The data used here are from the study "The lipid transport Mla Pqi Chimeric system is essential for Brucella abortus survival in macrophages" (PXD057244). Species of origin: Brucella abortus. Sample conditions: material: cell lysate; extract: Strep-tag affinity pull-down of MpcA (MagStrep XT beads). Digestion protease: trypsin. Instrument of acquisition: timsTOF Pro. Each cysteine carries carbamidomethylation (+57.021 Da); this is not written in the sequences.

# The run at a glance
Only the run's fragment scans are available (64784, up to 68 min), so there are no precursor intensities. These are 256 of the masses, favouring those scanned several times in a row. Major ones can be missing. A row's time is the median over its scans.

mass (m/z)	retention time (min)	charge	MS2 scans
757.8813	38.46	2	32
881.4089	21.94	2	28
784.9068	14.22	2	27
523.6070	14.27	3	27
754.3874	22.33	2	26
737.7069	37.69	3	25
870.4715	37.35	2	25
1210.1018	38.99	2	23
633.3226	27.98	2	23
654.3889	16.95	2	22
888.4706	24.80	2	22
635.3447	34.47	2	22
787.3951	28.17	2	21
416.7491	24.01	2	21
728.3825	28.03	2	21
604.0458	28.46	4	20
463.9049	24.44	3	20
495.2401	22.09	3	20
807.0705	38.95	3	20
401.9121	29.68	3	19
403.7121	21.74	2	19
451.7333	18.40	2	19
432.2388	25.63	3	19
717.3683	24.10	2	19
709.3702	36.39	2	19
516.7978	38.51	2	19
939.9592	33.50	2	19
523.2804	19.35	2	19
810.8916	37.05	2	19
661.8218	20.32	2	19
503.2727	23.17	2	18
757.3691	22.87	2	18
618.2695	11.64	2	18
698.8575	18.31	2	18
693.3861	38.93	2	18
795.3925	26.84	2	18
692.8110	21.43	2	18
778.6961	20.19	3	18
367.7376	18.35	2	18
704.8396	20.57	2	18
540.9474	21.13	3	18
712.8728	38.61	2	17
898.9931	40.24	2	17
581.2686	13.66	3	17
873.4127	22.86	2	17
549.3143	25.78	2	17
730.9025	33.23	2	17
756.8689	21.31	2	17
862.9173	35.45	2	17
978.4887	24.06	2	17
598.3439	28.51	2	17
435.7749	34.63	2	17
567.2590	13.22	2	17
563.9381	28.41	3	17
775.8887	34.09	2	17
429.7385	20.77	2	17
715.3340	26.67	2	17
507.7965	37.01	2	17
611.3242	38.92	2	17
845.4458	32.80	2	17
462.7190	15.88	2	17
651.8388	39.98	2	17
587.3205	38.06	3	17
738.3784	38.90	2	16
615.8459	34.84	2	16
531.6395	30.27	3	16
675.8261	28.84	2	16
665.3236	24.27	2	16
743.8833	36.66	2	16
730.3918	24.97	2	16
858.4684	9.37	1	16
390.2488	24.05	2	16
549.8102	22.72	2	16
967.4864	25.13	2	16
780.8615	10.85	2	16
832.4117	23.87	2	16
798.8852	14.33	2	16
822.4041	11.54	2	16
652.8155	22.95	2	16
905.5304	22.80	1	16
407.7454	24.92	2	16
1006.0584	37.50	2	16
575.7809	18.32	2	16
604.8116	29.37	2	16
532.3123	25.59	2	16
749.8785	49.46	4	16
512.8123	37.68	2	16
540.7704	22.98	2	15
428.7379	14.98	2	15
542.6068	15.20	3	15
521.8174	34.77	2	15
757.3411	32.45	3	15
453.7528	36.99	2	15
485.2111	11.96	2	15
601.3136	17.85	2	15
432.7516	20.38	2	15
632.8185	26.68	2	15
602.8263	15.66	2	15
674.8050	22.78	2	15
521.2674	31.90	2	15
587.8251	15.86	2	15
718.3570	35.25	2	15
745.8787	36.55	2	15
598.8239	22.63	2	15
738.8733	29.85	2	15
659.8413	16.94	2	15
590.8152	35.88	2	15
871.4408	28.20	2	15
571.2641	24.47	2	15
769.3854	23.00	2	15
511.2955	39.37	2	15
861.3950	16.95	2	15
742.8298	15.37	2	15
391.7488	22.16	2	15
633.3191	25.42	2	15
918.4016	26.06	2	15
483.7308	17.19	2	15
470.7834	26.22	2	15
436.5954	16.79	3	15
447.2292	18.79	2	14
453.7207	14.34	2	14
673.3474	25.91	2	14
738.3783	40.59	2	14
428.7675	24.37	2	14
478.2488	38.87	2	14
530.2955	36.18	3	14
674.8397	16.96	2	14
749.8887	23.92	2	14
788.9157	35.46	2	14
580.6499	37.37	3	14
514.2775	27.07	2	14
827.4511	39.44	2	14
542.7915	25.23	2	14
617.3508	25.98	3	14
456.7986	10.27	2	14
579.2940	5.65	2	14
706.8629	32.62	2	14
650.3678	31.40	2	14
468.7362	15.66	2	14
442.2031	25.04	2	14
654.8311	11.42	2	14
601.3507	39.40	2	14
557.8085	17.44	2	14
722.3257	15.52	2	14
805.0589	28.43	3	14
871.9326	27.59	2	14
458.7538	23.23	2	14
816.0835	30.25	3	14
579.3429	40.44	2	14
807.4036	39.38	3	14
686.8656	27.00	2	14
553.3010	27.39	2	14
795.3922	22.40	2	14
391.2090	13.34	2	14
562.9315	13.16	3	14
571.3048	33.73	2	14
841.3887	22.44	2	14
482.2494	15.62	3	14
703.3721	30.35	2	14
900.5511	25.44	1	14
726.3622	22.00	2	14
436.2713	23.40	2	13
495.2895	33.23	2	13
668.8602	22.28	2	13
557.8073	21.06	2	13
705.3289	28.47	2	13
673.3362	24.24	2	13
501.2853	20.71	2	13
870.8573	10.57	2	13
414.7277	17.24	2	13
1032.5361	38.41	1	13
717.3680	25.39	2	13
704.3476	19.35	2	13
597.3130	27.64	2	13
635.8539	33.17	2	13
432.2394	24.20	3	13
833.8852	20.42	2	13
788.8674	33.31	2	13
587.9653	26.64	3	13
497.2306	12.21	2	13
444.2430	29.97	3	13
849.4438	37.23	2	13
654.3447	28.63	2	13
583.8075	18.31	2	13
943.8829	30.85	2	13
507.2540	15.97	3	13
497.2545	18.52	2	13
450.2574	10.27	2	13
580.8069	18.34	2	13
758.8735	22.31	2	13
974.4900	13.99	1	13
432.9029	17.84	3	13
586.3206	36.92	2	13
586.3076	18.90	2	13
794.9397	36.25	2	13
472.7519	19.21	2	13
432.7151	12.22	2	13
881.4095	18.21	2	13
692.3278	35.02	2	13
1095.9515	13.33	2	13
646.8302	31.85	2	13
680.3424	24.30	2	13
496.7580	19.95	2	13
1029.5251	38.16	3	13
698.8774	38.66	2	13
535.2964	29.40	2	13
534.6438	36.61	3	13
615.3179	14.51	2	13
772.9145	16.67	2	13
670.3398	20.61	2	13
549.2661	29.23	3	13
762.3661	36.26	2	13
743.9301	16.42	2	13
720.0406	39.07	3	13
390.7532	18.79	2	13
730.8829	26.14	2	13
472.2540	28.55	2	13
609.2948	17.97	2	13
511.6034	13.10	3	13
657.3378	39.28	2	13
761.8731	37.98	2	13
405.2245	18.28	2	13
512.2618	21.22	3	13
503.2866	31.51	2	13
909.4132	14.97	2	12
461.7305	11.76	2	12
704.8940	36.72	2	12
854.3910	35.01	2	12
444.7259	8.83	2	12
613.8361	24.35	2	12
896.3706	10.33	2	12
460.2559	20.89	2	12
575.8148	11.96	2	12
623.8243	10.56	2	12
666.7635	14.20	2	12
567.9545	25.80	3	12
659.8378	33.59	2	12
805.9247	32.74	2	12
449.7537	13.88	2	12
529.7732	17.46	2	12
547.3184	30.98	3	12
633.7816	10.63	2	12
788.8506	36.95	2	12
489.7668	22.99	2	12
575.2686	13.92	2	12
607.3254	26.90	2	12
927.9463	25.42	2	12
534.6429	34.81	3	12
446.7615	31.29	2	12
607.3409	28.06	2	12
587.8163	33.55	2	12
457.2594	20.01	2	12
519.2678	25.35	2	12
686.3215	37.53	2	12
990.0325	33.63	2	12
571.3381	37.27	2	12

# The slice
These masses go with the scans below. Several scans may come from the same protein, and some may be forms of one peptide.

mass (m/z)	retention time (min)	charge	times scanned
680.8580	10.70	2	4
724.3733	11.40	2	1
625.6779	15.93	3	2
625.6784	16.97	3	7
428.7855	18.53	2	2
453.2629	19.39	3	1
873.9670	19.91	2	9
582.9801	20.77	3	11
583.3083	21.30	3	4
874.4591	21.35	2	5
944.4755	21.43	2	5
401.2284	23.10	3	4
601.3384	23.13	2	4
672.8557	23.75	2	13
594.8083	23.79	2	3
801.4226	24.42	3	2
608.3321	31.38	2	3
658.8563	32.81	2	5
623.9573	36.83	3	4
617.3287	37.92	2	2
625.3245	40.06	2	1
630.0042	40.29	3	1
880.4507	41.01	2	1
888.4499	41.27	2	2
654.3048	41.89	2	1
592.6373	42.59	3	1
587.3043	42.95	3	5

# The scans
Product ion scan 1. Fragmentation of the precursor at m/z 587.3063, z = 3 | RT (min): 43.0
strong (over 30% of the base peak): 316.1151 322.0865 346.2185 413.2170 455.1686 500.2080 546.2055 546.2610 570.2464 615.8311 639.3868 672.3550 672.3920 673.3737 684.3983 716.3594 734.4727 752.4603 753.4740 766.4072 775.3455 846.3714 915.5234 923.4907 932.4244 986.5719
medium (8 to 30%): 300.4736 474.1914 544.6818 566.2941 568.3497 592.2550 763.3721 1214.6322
ID: MVADLEDAYILLHEK (confidence 0.99)
Source protein: Chaperonin GroEL (groEL, P0CB35)
Identified fragments: 413.2170 is y3, 915.5234 is y7, 734.4727 is y6-H2O, 672.3550 is y11++, 316.1151 is internal EDA, 639.3868 is y5, 615.8311 is y10++, 986.5719 is y8, 752.4603 is y6

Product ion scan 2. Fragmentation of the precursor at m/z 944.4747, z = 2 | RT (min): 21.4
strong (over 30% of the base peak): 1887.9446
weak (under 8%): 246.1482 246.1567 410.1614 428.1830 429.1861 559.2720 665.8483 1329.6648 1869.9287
ID: ENTTIVDGAGQKAEIDAR (confidence 0.60)
Source protein: Chaperonin GroEL (groEL, P0CB35), if the peptide is right
Identified fragments: 1887.9446 is prec, 246.1567 is y2, 428.1830 is b4-H2O, 559.2720 is b5, 1329.6648 is y13

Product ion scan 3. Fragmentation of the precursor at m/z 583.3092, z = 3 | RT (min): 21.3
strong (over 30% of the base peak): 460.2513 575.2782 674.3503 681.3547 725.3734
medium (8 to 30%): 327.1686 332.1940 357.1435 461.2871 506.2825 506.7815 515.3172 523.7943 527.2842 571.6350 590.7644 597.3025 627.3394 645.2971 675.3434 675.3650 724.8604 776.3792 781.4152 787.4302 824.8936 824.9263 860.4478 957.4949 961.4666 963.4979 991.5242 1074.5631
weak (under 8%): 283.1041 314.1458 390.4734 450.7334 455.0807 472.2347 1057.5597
ID: VSISKEN(deam)TTIVDGAGQK (confidence 0.90)
Source protein: Chaperonin GroEL (groEL, P0CB35)
Identified fragments: 575.2782 is y6, 674.3503 is y7, 460.2513 is y5, 681.3547 is y13++, 781.4152 is y15++, 824.9263 is y16++, 724.8604 is y14++, 961.4666 is b9, 860.4478 is b8, 787.4302 is y8, 332.1940 is y3, 1074.5631 is b10, 515.3172 is b5, 627.3394 is b6-NH3, 472.2347 is b9-H2O++, 314.1458 is internal GAGQ, 1057.5597 is b10-NH3

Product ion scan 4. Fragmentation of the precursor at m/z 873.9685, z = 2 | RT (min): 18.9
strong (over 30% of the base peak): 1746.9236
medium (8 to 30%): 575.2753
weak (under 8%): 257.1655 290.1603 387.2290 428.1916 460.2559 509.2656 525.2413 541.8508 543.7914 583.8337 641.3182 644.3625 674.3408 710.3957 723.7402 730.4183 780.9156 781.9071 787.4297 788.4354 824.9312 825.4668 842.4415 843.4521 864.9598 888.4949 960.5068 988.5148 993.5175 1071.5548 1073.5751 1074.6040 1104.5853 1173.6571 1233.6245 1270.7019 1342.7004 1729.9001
Against scan 3, the neutral mass is about 0.98 Da lighter. Recurring here: that scan's y5, y6, y7 and y8. Moved by the same mass, divided by the ion's charge: scan 3's b10 to 1073.5751, y15++ to 780.9156.
ID: VSISKENTTIVDGAGQK (confidence 0.99)
Source protein: Chaperonin GroEL (groEL, P0CB35)
Identified fragments: 1746.9236 is prec, 575.2753 is y6, 460.2559 is y5, 674.3408 is y7, 644.3625 is b6, 864.9598 is prec-H2O++, 960.5068 is b9, 387.2290 is b4, 888.4949 is y9, 1073.5751 is b10, 787.4297 is y8, 842.4415 is b8-NH3, 780.9156 is y15++, 1342.7004 is y13-H2O

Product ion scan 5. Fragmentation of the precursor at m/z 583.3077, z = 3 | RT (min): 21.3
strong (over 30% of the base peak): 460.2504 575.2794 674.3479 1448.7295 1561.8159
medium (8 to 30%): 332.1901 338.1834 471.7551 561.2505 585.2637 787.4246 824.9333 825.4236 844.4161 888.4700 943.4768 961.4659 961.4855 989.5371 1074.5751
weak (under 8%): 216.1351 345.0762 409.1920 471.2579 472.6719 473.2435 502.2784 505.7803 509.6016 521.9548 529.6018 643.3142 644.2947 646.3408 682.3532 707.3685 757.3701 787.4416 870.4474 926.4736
The same precursor as scan 3 and at about the same time. Shared peaks include scan 3's b9, b10, y3, y5, y6, y7, y8 and y16++.
ID: VSISKEN(deam)TTIVDGAGQK (confidence 0.85)
Source protein: Chaperonin GroEL (groEL, P0CB35)
Identified fragments: 674.3479 is y7, 575.2794 is y6, 1561.8159 is y15, 1448.7295 is y14, 460.2504 is y5, 824.9333 is y16++, 787.4246 is y8, 943.4768 is b9-H2O, 888.4700 is y9, 989.5371 is y10, 332.1901 is y3, 961.4855 is b9, 1074.5751 is b10, 216.1351 is internal SK

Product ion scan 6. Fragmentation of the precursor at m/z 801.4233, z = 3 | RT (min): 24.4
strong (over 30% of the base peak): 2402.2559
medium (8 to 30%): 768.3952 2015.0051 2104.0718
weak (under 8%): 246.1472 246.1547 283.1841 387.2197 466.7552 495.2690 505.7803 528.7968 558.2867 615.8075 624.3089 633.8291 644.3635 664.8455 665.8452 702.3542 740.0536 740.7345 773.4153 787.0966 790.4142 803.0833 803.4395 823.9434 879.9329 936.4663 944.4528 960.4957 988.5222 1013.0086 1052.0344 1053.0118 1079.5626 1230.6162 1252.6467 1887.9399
Compared with scan 4, the neutral mass is about 655.33 Da heavier. The peaks in common include scan 4's b4, b6 and b9. Moved by the same mass: scan 4's y6 to 1230.6162 (y12 here).
ID: VSISKENTTIVDGAGQKAEIDAR (confidence 0.90)
Source protein: Chaperonin GroEL (groEL, P0CB35)
Identified fragments: 2402.2559 is prec, 768.3952 is y22+++, 1887.9399 is y18, 558.2867 is y11++, 1052.0344 is y20++, 246.1547 is y2, 644.3635 is b6, 387.2197 is b4, 960.4957 is b9, 1230.6162 is y12, 1013.0086 is b20-NH3++, 615.8075 is y12++

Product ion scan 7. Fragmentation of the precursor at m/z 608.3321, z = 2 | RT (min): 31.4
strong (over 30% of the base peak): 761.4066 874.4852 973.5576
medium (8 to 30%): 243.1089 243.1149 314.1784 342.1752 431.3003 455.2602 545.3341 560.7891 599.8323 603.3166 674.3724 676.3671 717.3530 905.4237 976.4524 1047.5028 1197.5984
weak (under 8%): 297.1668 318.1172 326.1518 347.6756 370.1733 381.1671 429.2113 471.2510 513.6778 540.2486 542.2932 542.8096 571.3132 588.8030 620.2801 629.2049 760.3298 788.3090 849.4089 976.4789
ID: GGQVISEDLGIK (confidence 0.90)
Source protein: Chaperonin GroEL (groEL, P0CB35)
Identified fragments: 874.4852 is y8, 761.4066 is y7, 973.5576 is y9, 243.1089 is b3, 674.3724 is y6, 342.1752 is b4, 455.2602 is b5, 545.3341 is y5, 571.3132 is y11-NH3++, 542.2932 is b6

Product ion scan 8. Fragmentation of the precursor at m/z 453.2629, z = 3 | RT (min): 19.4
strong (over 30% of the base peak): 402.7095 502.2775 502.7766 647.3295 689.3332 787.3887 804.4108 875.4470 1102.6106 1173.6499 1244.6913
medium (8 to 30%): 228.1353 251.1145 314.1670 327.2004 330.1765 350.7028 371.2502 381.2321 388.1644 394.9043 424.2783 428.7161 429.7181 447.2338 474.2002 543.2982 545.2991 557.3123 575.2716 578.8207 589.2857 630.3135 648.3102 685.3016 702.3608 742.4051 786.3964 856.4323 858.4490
ID: IAAVKAPGFGDRR (confidence 0.99)
Source protein: Chaperonin GroEL (groEL, P0CB35)
Identified fragments: 804.4108 is y7, 875.4470 is y8, 787.3887 is y7-NH3, 1173.6499 is y11, 402.7095 is y7++, 1102.6106 is y10, 502.2775 is y9++, 1244.6913 is y12, 543.2982 is y10-NH3++, 578.8207 is y11-NH3++, 429.7181 is y8-NH3++, 474.2002 is internal PGFGD, 786.3964 is y7-H2O

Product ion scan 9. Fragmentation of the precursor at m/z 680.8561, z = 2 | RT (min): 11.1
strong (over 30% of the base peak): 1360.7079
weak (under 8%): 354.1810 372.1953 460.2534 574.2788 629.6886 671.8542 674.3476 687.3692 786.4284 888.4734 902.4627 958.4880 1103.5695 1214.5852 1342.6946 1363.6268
Against scan 4, this peptide measures about 386.22 Da lighter. Recurring here: that scan's y5 and y7. Moved by the same mass: scan 4's b9 to 574.2788 (b5 here).
ID: KENTTIVDGAGQK (confidence 0.99)
Source protein: Chaperonin GroEL (groEL, P0CB35)
Identified fragments: 1360.7079 is prec, 674.3476 is y7, 1103.5695 is y11, 888.4734 is y9, 671.8542 is prec-H2O++, 687.3692 is b6, 786.4284 is b7, 460.2534 is y5, 574.2788 is b5, 958.4880 is b9, 1214.5852 is b12, 354.1810 is b3-H2O

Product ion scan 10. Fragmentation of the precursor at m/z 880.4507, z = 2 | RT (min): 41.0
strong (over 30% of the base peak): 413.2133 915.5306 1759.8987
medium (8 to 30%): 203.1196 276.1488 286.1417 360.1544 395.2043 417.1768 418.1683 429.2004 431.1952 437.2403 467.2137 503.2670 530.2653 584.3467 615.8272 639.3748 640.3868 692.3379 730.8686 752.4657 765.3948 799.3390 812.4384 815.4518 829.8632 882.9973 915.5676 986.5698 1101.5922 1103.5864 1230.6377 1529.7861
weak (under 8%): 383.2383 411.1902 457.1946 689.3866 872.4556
Same neutral mass as scan 1, in a different charge state, but 2 min earlier. Shared peaks include scan 1's y3, y5, y6, y7, y8 and y10++.
ID: MVADLEDAYILLHEK (confidence 0.99)
Source protein: Chaperonin GroEL (groEL, P0CB35)
Identified fragments: 1759.8987 is prec, 413.2133 is y3, 915.5306 is y7, 1101.5922 is y9, 417.1768 is b4, 986.5698 is y8, 1230.6377 is y10, 203.1196 is a2, 639.3748 is y5, 429.2004 is internal ADLE, 752.4657 is y6, 395.2043 is y3-H2O, 530.2653 is b5, 286.1417 is internal VAD, 615.8272 is y10++, 765.3948 is y13++, 1529.7861 is y13

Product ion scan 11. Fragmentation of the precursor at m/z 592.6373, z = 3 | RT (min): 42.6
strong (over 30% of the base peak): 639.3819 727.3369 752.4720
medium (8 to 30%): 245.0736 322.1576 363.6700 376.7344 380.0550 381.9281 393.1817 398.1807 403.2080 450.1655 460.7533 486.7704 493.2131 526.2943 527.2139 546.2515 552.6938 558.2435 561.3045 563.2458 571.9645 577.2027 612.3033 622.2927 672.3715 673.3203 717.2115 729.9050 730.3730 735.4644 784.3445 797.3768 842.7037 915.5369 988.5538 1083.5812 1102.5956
Relative to scan 1, this peptide measures about 15.99 Da heavier. The peaks in common include scan 1's y5, y6, y7 and y11++.
ID: M(ox)VADLEDAYILLHEK (confidence 0.90)
Source protein: Chaperonin GroEL (groEL, P0CB35)
Identified fragments: 639.3819 is y5, 752.4720 is y6, 1083.5812 is y9-H2O, 546.2515 is b5, 526.2943 is y4, 915.5369 is y7, 376.7344 is y6++, 672.3715 is y11++

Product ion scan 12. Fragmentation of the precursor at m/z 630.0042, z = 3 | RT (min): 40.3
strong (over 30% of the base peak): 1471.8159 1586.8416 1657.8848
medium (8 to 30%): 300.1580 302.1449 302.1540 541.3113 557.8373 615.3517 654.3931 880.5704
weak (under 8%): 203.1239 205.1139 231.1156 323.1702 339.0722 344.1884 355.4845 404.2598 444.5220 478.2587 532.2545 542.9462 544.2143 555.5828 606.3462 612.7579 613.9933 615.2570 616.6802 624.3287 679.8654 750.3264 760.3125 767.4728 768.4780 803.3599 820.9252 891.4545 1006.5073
Compared with scan 1, the neutral mass is about 128.09 Da heavier. Shifted by that mass, divided by the ion's charge: scan 1's y3 to 541.3113 (y4 here), y5 to 767.4728 (y6 here), y6 to 880.5704 (y7 here), y10++ to 679.8654 (y11++ here).
ID: MVADLEDAYILLHEKK (confidence 0.99)
Source protein: Chaperonin GroEL (groEL, P0CB35)
Identified fragments: 1657.8848 is y14, 1586.8416 is y13, 1471.8159 is y12, 654.3931 is y5, 541.3113 is y4, 557.8373 is y9++, 880.5704 is y7, 302.1540 is b3, 300.1580 is internal ADL, 615.3517 is y10++, 820.9252 is y14-NH3++, 203.1239 is a2, 231.1156 is b2, 606.3462 is y10-H2O++, 767.4728 is y6, 624.3287 is prec-NH3+++, 679.8654 is y11++

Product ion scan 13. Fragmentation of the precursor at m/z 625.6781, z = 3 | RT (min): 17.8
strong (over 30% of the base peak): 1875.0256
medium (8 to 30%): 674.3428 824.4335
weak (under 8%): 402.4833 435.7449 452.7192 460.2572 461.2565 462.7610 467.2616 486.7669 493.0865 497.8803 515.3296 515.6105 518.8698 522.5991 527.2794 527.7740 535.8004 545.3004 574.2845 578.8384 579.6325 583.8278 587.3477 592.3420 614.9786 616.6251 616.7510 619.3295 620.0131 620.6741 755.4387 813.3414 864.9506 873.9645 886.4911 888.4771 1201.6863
Against scan 4, the neutral mass is about 128.09 Da heavier. Recurring here: that scan's y5, y7 and y9. Moved by the same mass: scan 4's b10 to 1201.6863 (b11 here).
ID: KVSISKENTTIVDGAGQK (confidence 0.90)
Source protein: Chaperonin GroEL (groEL, P0CB35)
Identified fragments: 1875.0256 is prec, 824.4335 is y16++, 674.3428 is y7, 620.0131 is prec-NH3+++, 1201.6863 is b11, 888.4771 is y9, 873.9645 is y17++, 592.3420 is b11-H2O++, 886.4911 is b8, 864.9506 is b17++, 535.8004 is b10-H2O++, 755.4387 is b7-NH3, 435.7449 is y9-H2O++, 460.2572 is y5

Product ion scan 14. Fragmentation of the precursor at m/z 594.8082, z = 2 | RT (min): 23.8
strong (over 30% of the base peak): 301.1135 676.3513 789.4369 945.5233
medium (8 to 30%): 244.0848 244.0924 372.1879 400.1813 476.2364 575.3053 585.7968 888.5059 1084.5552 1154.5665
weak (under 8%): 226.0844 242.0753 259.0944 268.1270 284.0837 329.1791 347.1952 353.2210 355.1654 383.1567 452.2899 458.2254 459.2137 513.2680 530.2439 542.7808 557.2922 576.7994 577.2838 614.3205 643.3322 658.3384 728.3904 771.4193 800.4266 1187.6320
ID: NEGVITVEEAK (confidence 0.99)
Source protein: Chaperonin GroEL (groEL, P0CB35)
Identified fragments: 789.4369 is y7, 676.3513 is y6, 945.5233 is y9, 301.1135 is b3, 476.2364 is y4, 575.3053 is y5, 400.1813 is b4, 244.0924 is b2, 888.5059 is y8, 372.1879 is a4, 585.7968 is prec-H2O++, 513.2680 is b5, 226.0844 is b2-H2O, 347.1952 is y3, 383.1567 is b4-NH3, 459.2137 is y4-NH3, 614.3205 is b6, 658.3384 is y6-H2O, 329.1791 is y3-H2O, 284.0837 is b3-NH3, 259.0944 is internal EE, 458.2254 is y4-H2O, 557.2922 is y5-H2O, 771.4193 is y7-H2O

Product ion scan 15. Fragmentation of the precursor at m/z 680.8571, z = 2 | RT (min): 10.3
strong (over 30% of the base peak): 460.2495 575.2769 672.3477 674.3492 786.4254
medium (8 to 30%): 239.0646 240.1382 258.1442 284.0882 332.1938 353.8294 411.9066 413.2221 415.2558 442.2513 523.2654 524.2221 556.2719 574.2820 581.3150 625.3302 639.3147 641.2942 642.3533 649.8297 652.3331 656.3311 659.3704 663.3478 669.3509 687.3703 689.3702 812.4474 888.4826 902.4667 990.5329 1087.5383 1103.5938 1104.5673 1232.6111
Same precursor as scan 9. The peaks in common include that scan's b5, b6, b7, y5, y7 and y9.
ID: KENTTIVDGAGQK (confidence 0.99)
Source protein: Chaperonin GroEL (groEL, P0CB35)
Identified fragments: 575.2769 is y6, 674.3492 is y7, 786.4254 is b7, 460.2495 is y5, 672.3477 is prec-NH3++, 556.2719 is b5-H2O, 1232.6111 is y12, 888.4826 is y9, 687.3703 is b6, 574.2820 is b5, 669.3509 is b6-H2O, 659.3704 is a6, 258.1442 is b2, 240.1382 is b2-H2O, 415.2558 is internal TTIV, 332.1938 is y3, 656.3311 is y7-H2O

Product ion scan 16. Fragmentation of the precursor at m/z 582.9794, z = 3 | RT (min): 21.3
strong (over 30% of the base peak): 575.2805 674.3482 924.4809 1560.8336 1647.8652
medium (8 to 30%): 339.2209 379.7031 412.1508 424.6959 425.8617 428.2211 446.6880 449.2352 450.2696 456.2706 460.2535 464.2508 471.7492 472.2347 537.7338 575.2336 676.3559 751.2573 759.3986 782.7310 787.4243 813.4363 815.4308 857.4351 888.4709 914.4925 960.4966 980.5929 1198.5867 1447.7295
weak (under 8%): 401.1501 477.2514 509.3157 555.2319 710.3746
Same neutral mass as scan 4, at another charge, but 2 min later. Recurring here: that scan's b9, y5, y6, y7 and y8.
ID: VSISKENTTIVDGAGQK (confidence 0.99)
Source protein: Chaperonin GroEL (groEL, P0CB35)
Identified fragments: 575.2805 is y6, 674.3482 is y7, 1647.8652 is y16, 1560.8336 is y15, 787.4243 is y8, 471.7492 is b9-H2O++, 1447.7295 is y14, 460.2535 is y5, 379.7031 is b7++, 815.4308 is y16-H2O++, 888.4709 is y9, 472.2347 is b9-NH3++, 960.4966 is b9

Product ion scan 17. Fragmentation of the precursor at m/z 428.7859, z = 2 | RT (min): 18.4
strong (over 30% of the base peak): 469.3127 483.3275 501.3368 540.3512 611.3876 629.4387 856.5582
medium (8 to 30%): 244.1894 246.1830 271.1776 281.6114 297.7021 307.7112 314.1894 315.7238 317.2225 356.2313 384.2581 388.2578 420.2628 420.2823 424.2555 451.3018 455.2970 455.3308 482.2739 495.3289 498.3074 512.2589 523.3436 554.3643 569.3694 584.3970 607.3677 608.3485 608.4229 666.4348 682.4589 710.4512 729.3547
ID: GGLKIAAVK (confidence 0.99)
Source protein: Chaperonin GroEL (groEL, P0CB35)
Identified fragments: 611.3876 is b7, 501.3368 is y5, 540.3512 is b6, 469.3127 is b5, 629.4387 is y6, 710.4512 is b8, 451.3018 is b5-H2O, 682.4589 is a8, 388.2578 is y4, 246.1830 is y2, 317.2225 is y3, 356.2313 is b4, 420.2628 is prec-NH3++

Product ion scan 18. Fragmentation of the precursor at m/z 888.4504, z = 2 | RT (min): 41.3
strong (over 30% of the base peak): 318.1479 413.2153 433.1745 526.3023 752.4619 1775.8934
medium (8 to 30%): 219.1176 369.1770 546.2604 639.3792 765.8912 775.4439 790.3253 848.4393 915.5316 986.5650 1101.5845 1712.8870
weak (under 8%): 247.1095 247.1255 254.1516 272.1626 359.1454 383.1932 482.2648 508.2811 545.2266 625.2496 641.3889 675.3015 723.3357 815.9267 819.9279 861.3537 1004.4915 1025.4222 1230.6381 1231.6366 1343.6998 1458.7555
The same neutral mass as scan 11, in a different charge state. Shared peaks include that scan's b5, y4, y5, y6 and y7.
ID: M(ox)VADLEDAYILLHEK (confidence 0.99)
Source protein: Chaperonin GroEL (groEL, P0CB35)
Identified fragments: 1775.8934 is prec, 433.1745 is b4, 413.2153 is y3, 318.1479 is b3, 752.4619 is y6, 526.3023 is y4, 219.1176 is a2, 915.5316 is y7, 986.5650 is y8, 639.3792 is y5, 790.3253 is b7, 546.2604 is b5, 1101.5845 is y9, 369.1770 is b4-CH4SO, 254.1516 is b3-CH4SO, 1458.7555 is y12, 247.1095 is b2, 1231.6366 is y10 iso1, 675.3015 is b6, 861.3537 is b8, 1343.6998 is y11, 508.2811 is y4-H2O, 1230.6381 is y10

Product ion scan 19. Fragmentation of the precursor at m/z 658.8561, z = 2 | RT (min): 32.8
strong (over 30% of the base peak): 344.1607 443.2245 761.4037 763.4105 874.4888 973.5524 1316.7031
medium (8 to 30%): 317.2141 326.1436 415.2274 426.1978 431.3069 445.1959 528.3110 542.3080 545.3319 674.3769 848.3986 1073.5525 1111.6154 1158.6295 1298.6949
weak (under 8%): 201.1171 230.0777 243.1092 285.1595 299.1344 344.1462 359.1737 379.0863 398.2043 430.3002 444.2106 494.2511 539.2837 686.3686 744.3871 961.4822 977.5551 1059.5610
Relative to scan 7, the neutral mass is about 101.05 Da heavier. Recurring here: scan 7's y5, y6, y7, y8 and y9. Shifted by that mass: scan 7's b3 to 344.1607 (b4 here), b4 to 443.2245 (b5 here).
ID: TGGQVISEDLGIK (confidence 0.99)
Source protein: Chaperonin GroEL (groEL, P0CB35)
Identified fragments: 874.4888 is y8, 761.4037 is y7, 973.5524 is y9, 443.2245 is b5, 344.1607 is b4, 1316.7031 is prec, 415.2274 is a5, 674.3769 is y6, 528.3110 is y5-NH3, 426.1978 is b5-NH3, 545.3319 is y5, 445.1959 is internal ISED, 317.2141 is y3, 326.1436 is b4-H2O, 1158.6295 is y11, 542.3080 is y10-H2O++, 430.3002 is y4, 539.2837 is b6-NH3, 243.1092 is internal GGQ, 744.3871 is y7-NH3

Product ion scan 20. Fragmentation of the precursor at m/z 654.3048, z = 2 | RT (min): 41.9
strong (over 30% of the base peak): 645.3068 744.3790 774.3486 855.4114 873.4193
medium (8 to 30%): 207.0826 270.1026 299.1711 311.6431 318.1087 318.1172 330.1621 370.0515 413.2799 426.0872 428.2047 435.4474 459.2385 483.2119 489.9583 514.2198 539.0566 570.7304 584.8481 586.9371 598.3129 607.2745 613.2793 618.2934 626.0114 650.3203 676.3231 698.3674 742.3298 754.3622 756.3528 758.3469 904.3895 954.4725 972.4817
ID: TAETELEVVEGM (confidence 0.85)
Source protein: Chaperonin GroEL (groEL, P0CB35)
Identified fragments: 645.3068 is b6, 873.4193 is b8, 855.4114 is b8-H2O, 774.3486 is b7, 318.1087 is y3-H2O, 972.4817 is b9, 954.4725 is b9-H2O, 514.2198 is b5-H2O, 207.0826 is y2

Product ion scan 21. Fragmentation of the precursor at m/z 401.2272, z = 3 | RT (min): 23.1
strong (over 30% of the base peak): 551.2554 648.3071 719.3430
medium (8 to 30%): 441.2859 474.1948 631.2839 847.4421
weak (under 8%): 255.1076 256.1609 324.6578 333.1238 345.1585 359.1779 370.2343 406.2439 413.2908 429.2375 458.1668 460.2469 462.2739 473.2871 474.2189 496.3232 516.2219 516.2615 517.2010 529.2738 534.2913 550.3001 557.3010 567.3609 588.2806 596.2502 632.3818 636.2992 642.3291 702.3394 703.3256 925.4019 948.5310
Against scan 8, the neutral mass is about 156.11 Da lighter. Shifted by that mass, divided by the ion's charge: that scan's y7 to 648.3071 (y6 here), y7++ to 324.6578 (y6++ here), y8 to 719.3430 (y7 here).
ID: IAAVKAPGFGDR (confidence 0.90)
Source protein: Chaperonin GroEL (groEL, P0CB35)
Identified fragments: 648.3071 is y6, 719.3430 is y7, 551.2554 is y5, 847.4421 is y8, 631.2839 is y6-NH3, 474.1948 is internal PGFGD, 324.6578 is y6++, 256.1609 is b3

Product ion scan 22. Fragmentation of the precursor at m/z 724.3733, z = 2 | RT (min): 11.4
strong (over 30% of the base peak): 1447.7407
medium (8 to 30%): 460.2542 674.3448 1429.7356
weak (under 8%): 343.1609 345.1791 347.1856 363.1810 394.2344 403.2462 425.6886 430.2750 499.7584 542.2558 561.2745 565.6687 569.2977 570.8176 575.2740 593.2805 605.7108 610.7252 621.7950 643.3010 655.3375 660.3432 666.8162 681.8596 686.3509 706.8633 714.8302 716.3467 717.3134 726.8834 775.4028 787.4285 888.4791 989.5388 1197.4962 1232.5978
Compared with scan 15, this peptide measures about 87.03 Da heavier. Recurring here: scan 15's y5, y6, y7, y9 and y12. Shifted by that mass: scan 15's b2 to 345.1791 (b3 here).
ID: SKENTTIVDGAGQK (confidence 0.99)
Source protein: Chaperonin GroEL (groEL, P0CB35)
Identified fragments: 1447.7407 is prec, 460.2542 is y5, 674.3448 is y7, 575.2740 is y6, 787.4285 is y8, 345.1791 is b3, 888.4791 is y9, 643.3010 is b6-H2O, 542.2558 is b5-H2O, 989.5388 is y10, 1232.5978 is y12, 343.1609 is internal VDGA

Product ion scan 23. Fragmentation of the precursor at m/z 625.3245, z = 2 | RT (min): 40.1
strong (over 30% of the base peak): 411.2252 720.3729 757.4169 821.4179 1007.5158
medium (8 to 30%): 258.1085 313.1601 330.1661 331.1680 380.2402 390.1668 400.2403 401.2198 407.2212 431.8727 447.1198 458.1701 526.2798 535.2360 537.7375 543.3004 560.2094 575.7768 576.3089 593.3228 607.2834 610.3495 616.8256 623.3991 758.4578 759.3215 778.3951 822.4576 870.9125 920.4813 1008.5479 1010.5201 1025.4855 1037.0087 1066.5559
ID: LESVTLDM(ox)LGR (confidence 0.99)
Source protein: Chaperonin GroEL (groEL, P0CB35)
Identified fragments: 821.4179 is y7, 720.3729 is y6, 1007.5158 is y9, 411.2252 is b4-H2O, 757.4169 is y7-CH4SO, 607.2834 is y5, 920.4813 is y8, 330.1661 is b3, 593.3228 is prec-CH4SO++

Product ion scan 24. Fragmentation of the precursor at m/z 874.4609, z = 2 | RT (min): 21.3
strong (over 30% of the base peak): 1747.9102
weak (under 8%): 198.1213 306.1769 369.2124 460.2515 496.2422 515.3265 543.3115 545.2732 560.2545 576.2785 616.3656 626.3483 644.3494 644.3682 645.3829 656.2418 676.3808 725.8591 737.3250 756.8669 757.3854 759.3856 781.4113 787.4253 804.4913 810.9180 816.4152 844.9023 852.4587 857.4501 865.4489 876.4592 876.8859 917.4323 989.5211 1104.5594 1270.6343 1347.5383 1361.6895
Same neutral mass as scan 3, in a different charge state and at about the same time. The peaks in common include that scan's b5, y5, y8 and y15++.
ID: VSISKEN(deam)TTIVDGAGQK (confidence 0.90)
Source protein: Chaperonin GroEL (groEL, P0CB35)
Identified fragments: 1747.9102 is prec, 369.2124 is b4-H2O, 865.4489 is prec-H2O++, 1104.5594 is y11, 460.2515 is y5, 759.3856 is b7, 816.4152 is y16-NH3++, 1361.6895 is y13, 644.3682 is b6, 781.4113 is y15++, 989.5211 is y10, 1270.6343 is b12-H2O, 626.3483 is b6-H2O, 515.3265 is b5, 787.4253 is y8, 616.3656 is a6

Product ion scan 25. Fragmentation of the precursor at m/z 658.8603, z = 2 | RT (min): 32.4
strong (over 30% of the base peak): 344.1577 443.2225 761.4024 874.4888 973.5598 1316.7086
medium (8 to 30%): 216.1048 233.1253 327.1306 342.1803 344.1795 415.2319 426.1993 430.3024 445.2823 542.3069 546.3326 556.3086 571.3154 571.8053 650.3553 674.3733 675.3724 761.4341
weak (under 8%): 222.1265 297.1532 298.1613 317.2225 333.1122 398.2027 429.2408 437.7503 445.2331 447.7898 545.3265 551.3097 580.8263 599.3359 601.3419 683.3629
Same precursor as scan 19 and at about the same time. Recurring here: scan 19's b5, y3, y4, y5, y6, y7, y8 and y9.
ID: TGGQVISEDLGIK (confidence 0.99)
Source protein: Chaperonin GroEL (groEL, P0CB35)
Identified fragments: 874.4888 is y8, 761.4024 is y7, 973.5598 is y9, 344.1577 is b4, 1316.7086 is prec, 443.2225 is b5, 430.3024 is y4, 556.3086 is b6, 415.2319 is a5, 650.3553 is prec-NH3++, 542.3069 is y10-H2O++, 571.3154 is y11-NH3++, 426.1993 is b5-NH3, 674.3733 is y6, 342.1803 is internal GGQV, 327.1306 is b4-NH3, 317.2225 is y3, 551.3097 is y10++, 545.3265 is y5, 437.7503 is y8++, 429.2408 is y8-NH3++, 599.3359 is y12-H2O++

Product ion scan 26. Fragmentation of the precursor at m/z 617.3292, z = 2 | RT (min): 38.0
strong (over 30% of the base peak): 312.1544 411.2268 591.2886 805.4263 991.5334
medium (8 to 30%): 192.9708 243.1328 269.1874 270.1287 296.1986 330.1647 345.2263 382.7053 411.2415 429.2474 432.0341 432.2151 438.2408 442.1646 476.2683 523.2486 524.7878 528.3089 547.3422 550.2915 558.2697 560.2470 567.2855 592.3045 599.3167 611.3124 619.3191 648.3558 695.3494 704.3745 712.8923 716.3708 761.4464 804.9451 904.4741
Relative to scan 23, this peptide measures about 15.99 Da lighter. Shared peaks include that scan's b3. Shifted by that mass: that scan's y5 to 591.2886, y6 to 704.3745, y7 to 805.4263, y8 to 904.4741, y9 to 991.5334.
ID: LESVTLDMLGR (confidence 0.99)
Source protein: Chaperonin GroEL (groEL, P0CB35)
Identified fragments: 591.2886 is y5, 805.4263 is y7, 991.5334 is y9, 312.1544 is b3-H2O, 411.2268 is b4-H2O, 704.3745 is y6, 476.2683 is y4, 345.2263 is y3, 243.1328 is b2, 330.1647 is b3, 904.4741 is y8

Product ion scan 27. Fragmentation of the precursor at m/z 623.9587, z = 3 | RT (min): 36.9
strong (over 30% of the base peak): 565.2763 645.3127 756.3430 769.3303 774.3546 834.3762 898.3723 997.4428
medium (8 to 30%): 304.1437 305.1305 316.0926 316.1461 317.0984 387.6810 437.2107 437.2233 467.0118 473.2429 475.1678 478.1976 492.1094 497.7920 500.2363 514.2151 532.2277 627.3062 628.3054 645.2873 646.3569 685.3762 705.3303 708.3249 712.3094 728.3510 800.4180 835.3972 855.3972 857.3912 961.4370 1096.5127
Compared with scan 20, this peptide measures about 562.26 Da heavier. Recurring here: that scan's b6 and b7. Moved by the same mass: scan 20's y2 to 769.3303 (y6 here).
ID: TAETELEVVEGM(ox)QFDR (confidence 0.99)
Source protein: Chaperonin GroEL (groEL, P0CB35)
Identified fragments: 898.3723 is y7, 769.3303 is y6, 774.3546 is b7, 565.2763 is y4, 834.3762 is y7-CH4SO, 756.3430 is b7-H2O, 645.3127 is b6, 997.4428 is y8, 705.3303 is y6-CH4SO, 514.2151 is b5-H2O, 712.3094 is y5, 437.2107 is y3, 532.2277 is b5, 627.3062 is b6-H2O, 1096.5127 is y9

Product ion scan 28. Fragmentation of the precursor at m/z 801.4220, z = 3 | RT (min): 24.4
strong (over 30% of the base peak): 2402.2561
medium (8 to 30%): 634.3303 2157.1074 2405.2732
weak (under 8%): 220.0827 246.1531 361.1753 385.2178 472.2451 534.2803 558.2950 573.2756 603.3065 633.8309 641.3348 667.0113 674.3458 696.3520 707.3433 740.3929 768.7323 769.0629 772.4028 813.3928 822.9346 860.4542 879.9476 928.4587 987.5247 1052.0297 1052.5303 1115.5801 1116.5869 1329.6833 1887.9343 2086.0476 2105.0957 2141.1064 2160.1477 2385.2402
The same precursor as scan 6 and at about the same time. Shared peaks include that scan's y2, y11++, y18 and y20++.
ID: VSISKENTTIVDGAGQKAEIDAR (confidence 0.99)
Source protein: Chaperonin GroEL (groEL, P0CB35)
Identified fragments: 2402.2561 is prec, 2157.1074 is b21, 879.9476 is y17++, 558.2950 is y11++, 1887.9343 is y18, 1329.6833 is y13, 822.9346 is y16++, 1052.5303 is y20++ iso1, 740.3929 is b7-H2O, 772.4028 is y15++, 674.3458 is y6, 2086.0476 is y20-NH3, 1116.5869 is y11 iso1, 987.5247 is y9, 1115.5801 is y11, 246.1531 is y2, 1052.0297 is y20++, 385.2178 is internal AGQK, 603.3065 is y5, 472.2451 is b9-NH3++

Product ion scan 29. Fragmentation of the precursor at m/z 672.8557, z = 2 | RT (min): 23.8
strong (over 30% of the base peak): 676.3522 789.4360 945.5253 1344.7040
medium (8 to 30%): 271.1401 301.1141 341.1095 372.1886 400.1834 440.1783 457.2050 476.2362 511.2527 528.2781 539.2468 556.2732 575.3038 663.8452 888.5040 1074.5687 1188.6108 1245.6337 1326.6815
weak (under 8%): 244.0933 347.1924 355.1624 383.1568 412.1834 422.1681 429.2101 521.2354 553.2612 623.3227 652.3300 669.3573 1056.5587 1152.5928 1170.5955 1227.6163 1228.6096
Relative to scan 14, the neutral mass is about 156.09 Da heavier. The peaks in common include that scan's y3, y4, y5, y6, y7, y8 and y9. Shifted by that mass: scan 14's b2 to 400.1834 (b4 here), b3 to 457.2050 (b5 here), b4 to 556.2732 (b6 here), b5 to 669.3573 (b7 here).
ID: VGNEGVITVEEAK (confidence 0.99)
Source protein: Chaperonin GroEL (groEL, P0CB35)
Identified fragments: 789.4360 is y7, 945.5253 is y9, 676.3522 is y6, 1344.7040 is prec, 888.5040 is y8, 400.1834 is b4, 539.2468 is b6-NH3, 476.2362 is y4, 440.1783 is b5-NH3, 575.3038 is y5, 1074.5687 is y10, 457.2050 is b5, 556.2732 is b6, 1245.6337 is y12, 372.1886 is a4, 663.8452 is prec-H2O++, 301.1141 is internal GNE, 1188.6108 is y11, 528.2781 is a6, 271.1401 is b3, 347.1924 is y3, 383.1568 is b4-NH3, 652.3300 is b7-NH3, 669.3573 is b7, 1228.6096 is y12-NH3, 244.0933 is internal NE, 1170.5955 is y11-H2O, 429.2101 is a5, 623.3227 is y12++, 1227.6163 is y12-H2O, 1056.5587 is y10-H2O

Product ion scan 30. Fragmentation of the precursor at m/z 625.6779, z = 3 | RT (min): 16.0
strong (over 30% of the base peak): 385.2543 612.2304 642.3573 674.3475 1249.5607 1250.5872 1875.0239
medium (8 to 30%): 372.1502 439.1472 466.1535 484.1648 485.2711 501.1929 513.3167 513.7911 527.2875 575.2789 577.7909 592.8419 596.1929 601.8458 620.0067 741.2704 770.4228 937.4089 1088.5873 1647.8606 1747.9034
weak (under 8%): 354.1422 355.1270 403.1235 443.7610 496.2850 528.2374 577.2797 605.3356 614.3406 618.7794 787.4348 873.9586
Against scan 4, the neutral mass is about 128.09 Da heavier. Recurring here: that scan's y6, y7 and y8. Moved by the same mass: that scan's b9 to 1088.5873 (b10 here).
ID: KVSISKENTTIVDGAGQK (confidence 0.90)
Source protein: Chaperonin GroEL (groEL, P0CB35)
Identified fragments: 1875.0239 is prec, 642.3573 is b12-NH3++, 674.3475 is y7, 575.2789 is y6, 1088.5873 is b10, 620.0067 is prec-NH3+++, 1647.8606 is y16, 485.2711 is b9-H2O++, 787.4348 is y8, 873.9586 is y17++, 443.7610 is b8++

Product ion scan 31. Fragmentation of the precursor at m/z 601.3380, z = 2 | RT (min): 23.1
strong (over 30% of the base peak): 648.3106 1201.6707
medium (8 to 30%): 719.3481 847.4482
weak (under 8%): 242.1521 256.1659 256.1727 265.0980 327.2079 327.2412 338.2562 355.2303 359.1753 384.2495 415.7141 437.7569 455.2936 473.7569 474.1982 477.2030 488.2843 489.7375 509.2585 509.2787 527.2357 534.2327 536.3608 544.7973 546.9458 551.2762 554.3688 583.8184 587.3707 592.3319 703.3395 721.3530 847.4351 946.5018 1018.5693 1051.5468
Same neutral mass as scan 21, at another charge and at about the same time. Recurring here: that scan's b3, y6, y7 and y8.
ID: IAAVKAPGFGDR (confidence 0.99)
Source protein: Chaperonin GroEL (groEL, P0CB35)
Identified fragments: 1201.6707 is prec, 648.3106 is y6, 847.4482 is y8, 719.3481 is y7, 554.3688 is b6, 256.1659 is b3, 536.3608 is b6-H2O, 544.7973 is y11++, 355.2303 is b4, 327.2412 is a4, 509.2787 is y10++, 534.2327 is y5-NH3, 474.1982 is internal PGFGD, 415.7141 is y8-NH3++, 946.5018 is y9, 242.1521 is internal AAV, 473.7569 is y9++, 477.2030 is y4-NH3, 592.3319 is prec-H2O++

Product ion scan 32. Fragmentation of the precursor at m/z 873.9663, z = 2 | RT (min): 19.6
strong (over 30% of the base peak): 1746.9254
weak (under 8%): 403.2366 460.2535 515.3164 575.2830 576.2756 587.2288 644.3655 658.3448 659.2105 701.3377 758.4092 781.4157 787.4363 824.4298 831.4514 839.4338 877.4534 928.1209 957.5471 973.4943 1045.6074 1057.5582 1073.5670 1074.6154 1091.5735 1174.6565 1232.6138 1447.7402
The same neutral mass as scan 16, in a different charge state, but 2 min earlier. The peaks in common include that scan's y5, y6, y8 and y14.
ID: VSISKENTTIVDGAGQK (confidence 0.99)
Source protein: Chaperonin GroEL (groEL, P0CB35)
Identified fragments: 1746.9254 is prec, 1447.7402 is y14, 787.4363 is y8, 460.2535 is y5, 1232.6138 is y12, 758.4092 is b7, 515.3164 is b5, 575.2830 is y6, 403.2366 is y4, 824.4298 is y16++, 644.3655 is b6, 1073.5670 is b10

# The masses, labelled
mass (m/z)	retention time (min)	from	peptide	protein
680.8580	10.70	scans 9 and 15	KENTTIVDGAGQK	groEL
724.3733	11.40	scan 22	SKENTTIVDGAGQK	groEL
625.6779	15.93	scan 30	KVSISKENTTIVDGAGQK	groEL
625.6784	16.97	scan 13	KVSISKENTTIVDGAGQK	groEL
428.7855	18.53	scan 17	GGLKIAAVK	groEL
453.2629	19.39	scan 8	IAAVKAPGFGDRR	groEL
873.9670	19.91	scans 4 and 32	VSISKENTTIVDGAGQK	groEL
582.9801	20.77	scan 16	VSISKENTTIVDGAGQK	groEL
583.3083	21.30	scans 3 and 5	VSISKEN(deam)TTIVDGAGQK	groEL
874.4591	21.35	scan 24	VSISKEN(deam)TTIVDGAGQK	groEL
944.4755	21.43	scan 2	ENTTIVDGAGQKAEIDAR (uncertain)	groEL, if the peptide is right
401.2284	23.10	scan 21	IAAVKAPGFGDR	groEL
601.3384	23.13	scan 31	IAAVKAPGFGDR	groEL
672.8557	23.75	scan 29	VGNEGVITVEEAK	groEL
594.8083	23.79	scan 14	NEGVITVEEAK	groEL
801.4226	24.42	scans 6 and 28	VSISKENTTIVDGAGQKAEIDAR	groEL
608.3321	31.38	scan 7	GGQVISEDLGIK	groEL
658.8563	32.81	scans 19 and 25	TGGQVISEDLGIK	groEL
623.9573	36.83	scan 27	TAETELEVVEGM(ox)QFDR	groEL
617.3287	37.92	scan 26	LESVTLDMLGR	groEL
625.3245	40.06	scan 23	LESVTLDM(ox)LGR	groEL
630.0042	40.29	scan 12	MVADLEDAYILLHEKK	groEL
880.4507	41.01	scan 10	MVADLEDAYILLHEK	groEL
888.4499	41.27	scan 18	M(ox)VADLEDAYILLHEK	groEL
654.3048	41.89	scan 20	TAETELEVVEGM	groEL
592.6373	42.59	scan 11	M(ox)VADLEDAYILLHEK	groEL
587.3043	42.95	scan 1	MVADLEDAYILLHEK	groEL

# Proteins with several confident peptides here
- Scans 1, 3, 4, 5, 6, 7, 8, 9, 10, 11, 12, 13, 14, 15, 16, 17, 18, 19, 20, 21, 22, 23, 24, 25, 26, 27, 28, 29, 30, 31 and 32: 17 peptides of Chaperonin GroEL (groEL, P0CB35). These scans cover residues 169-197, 211-226, 269-285, 296-319 and 322-345 of its 546 residues. Scan 2 may belong here too.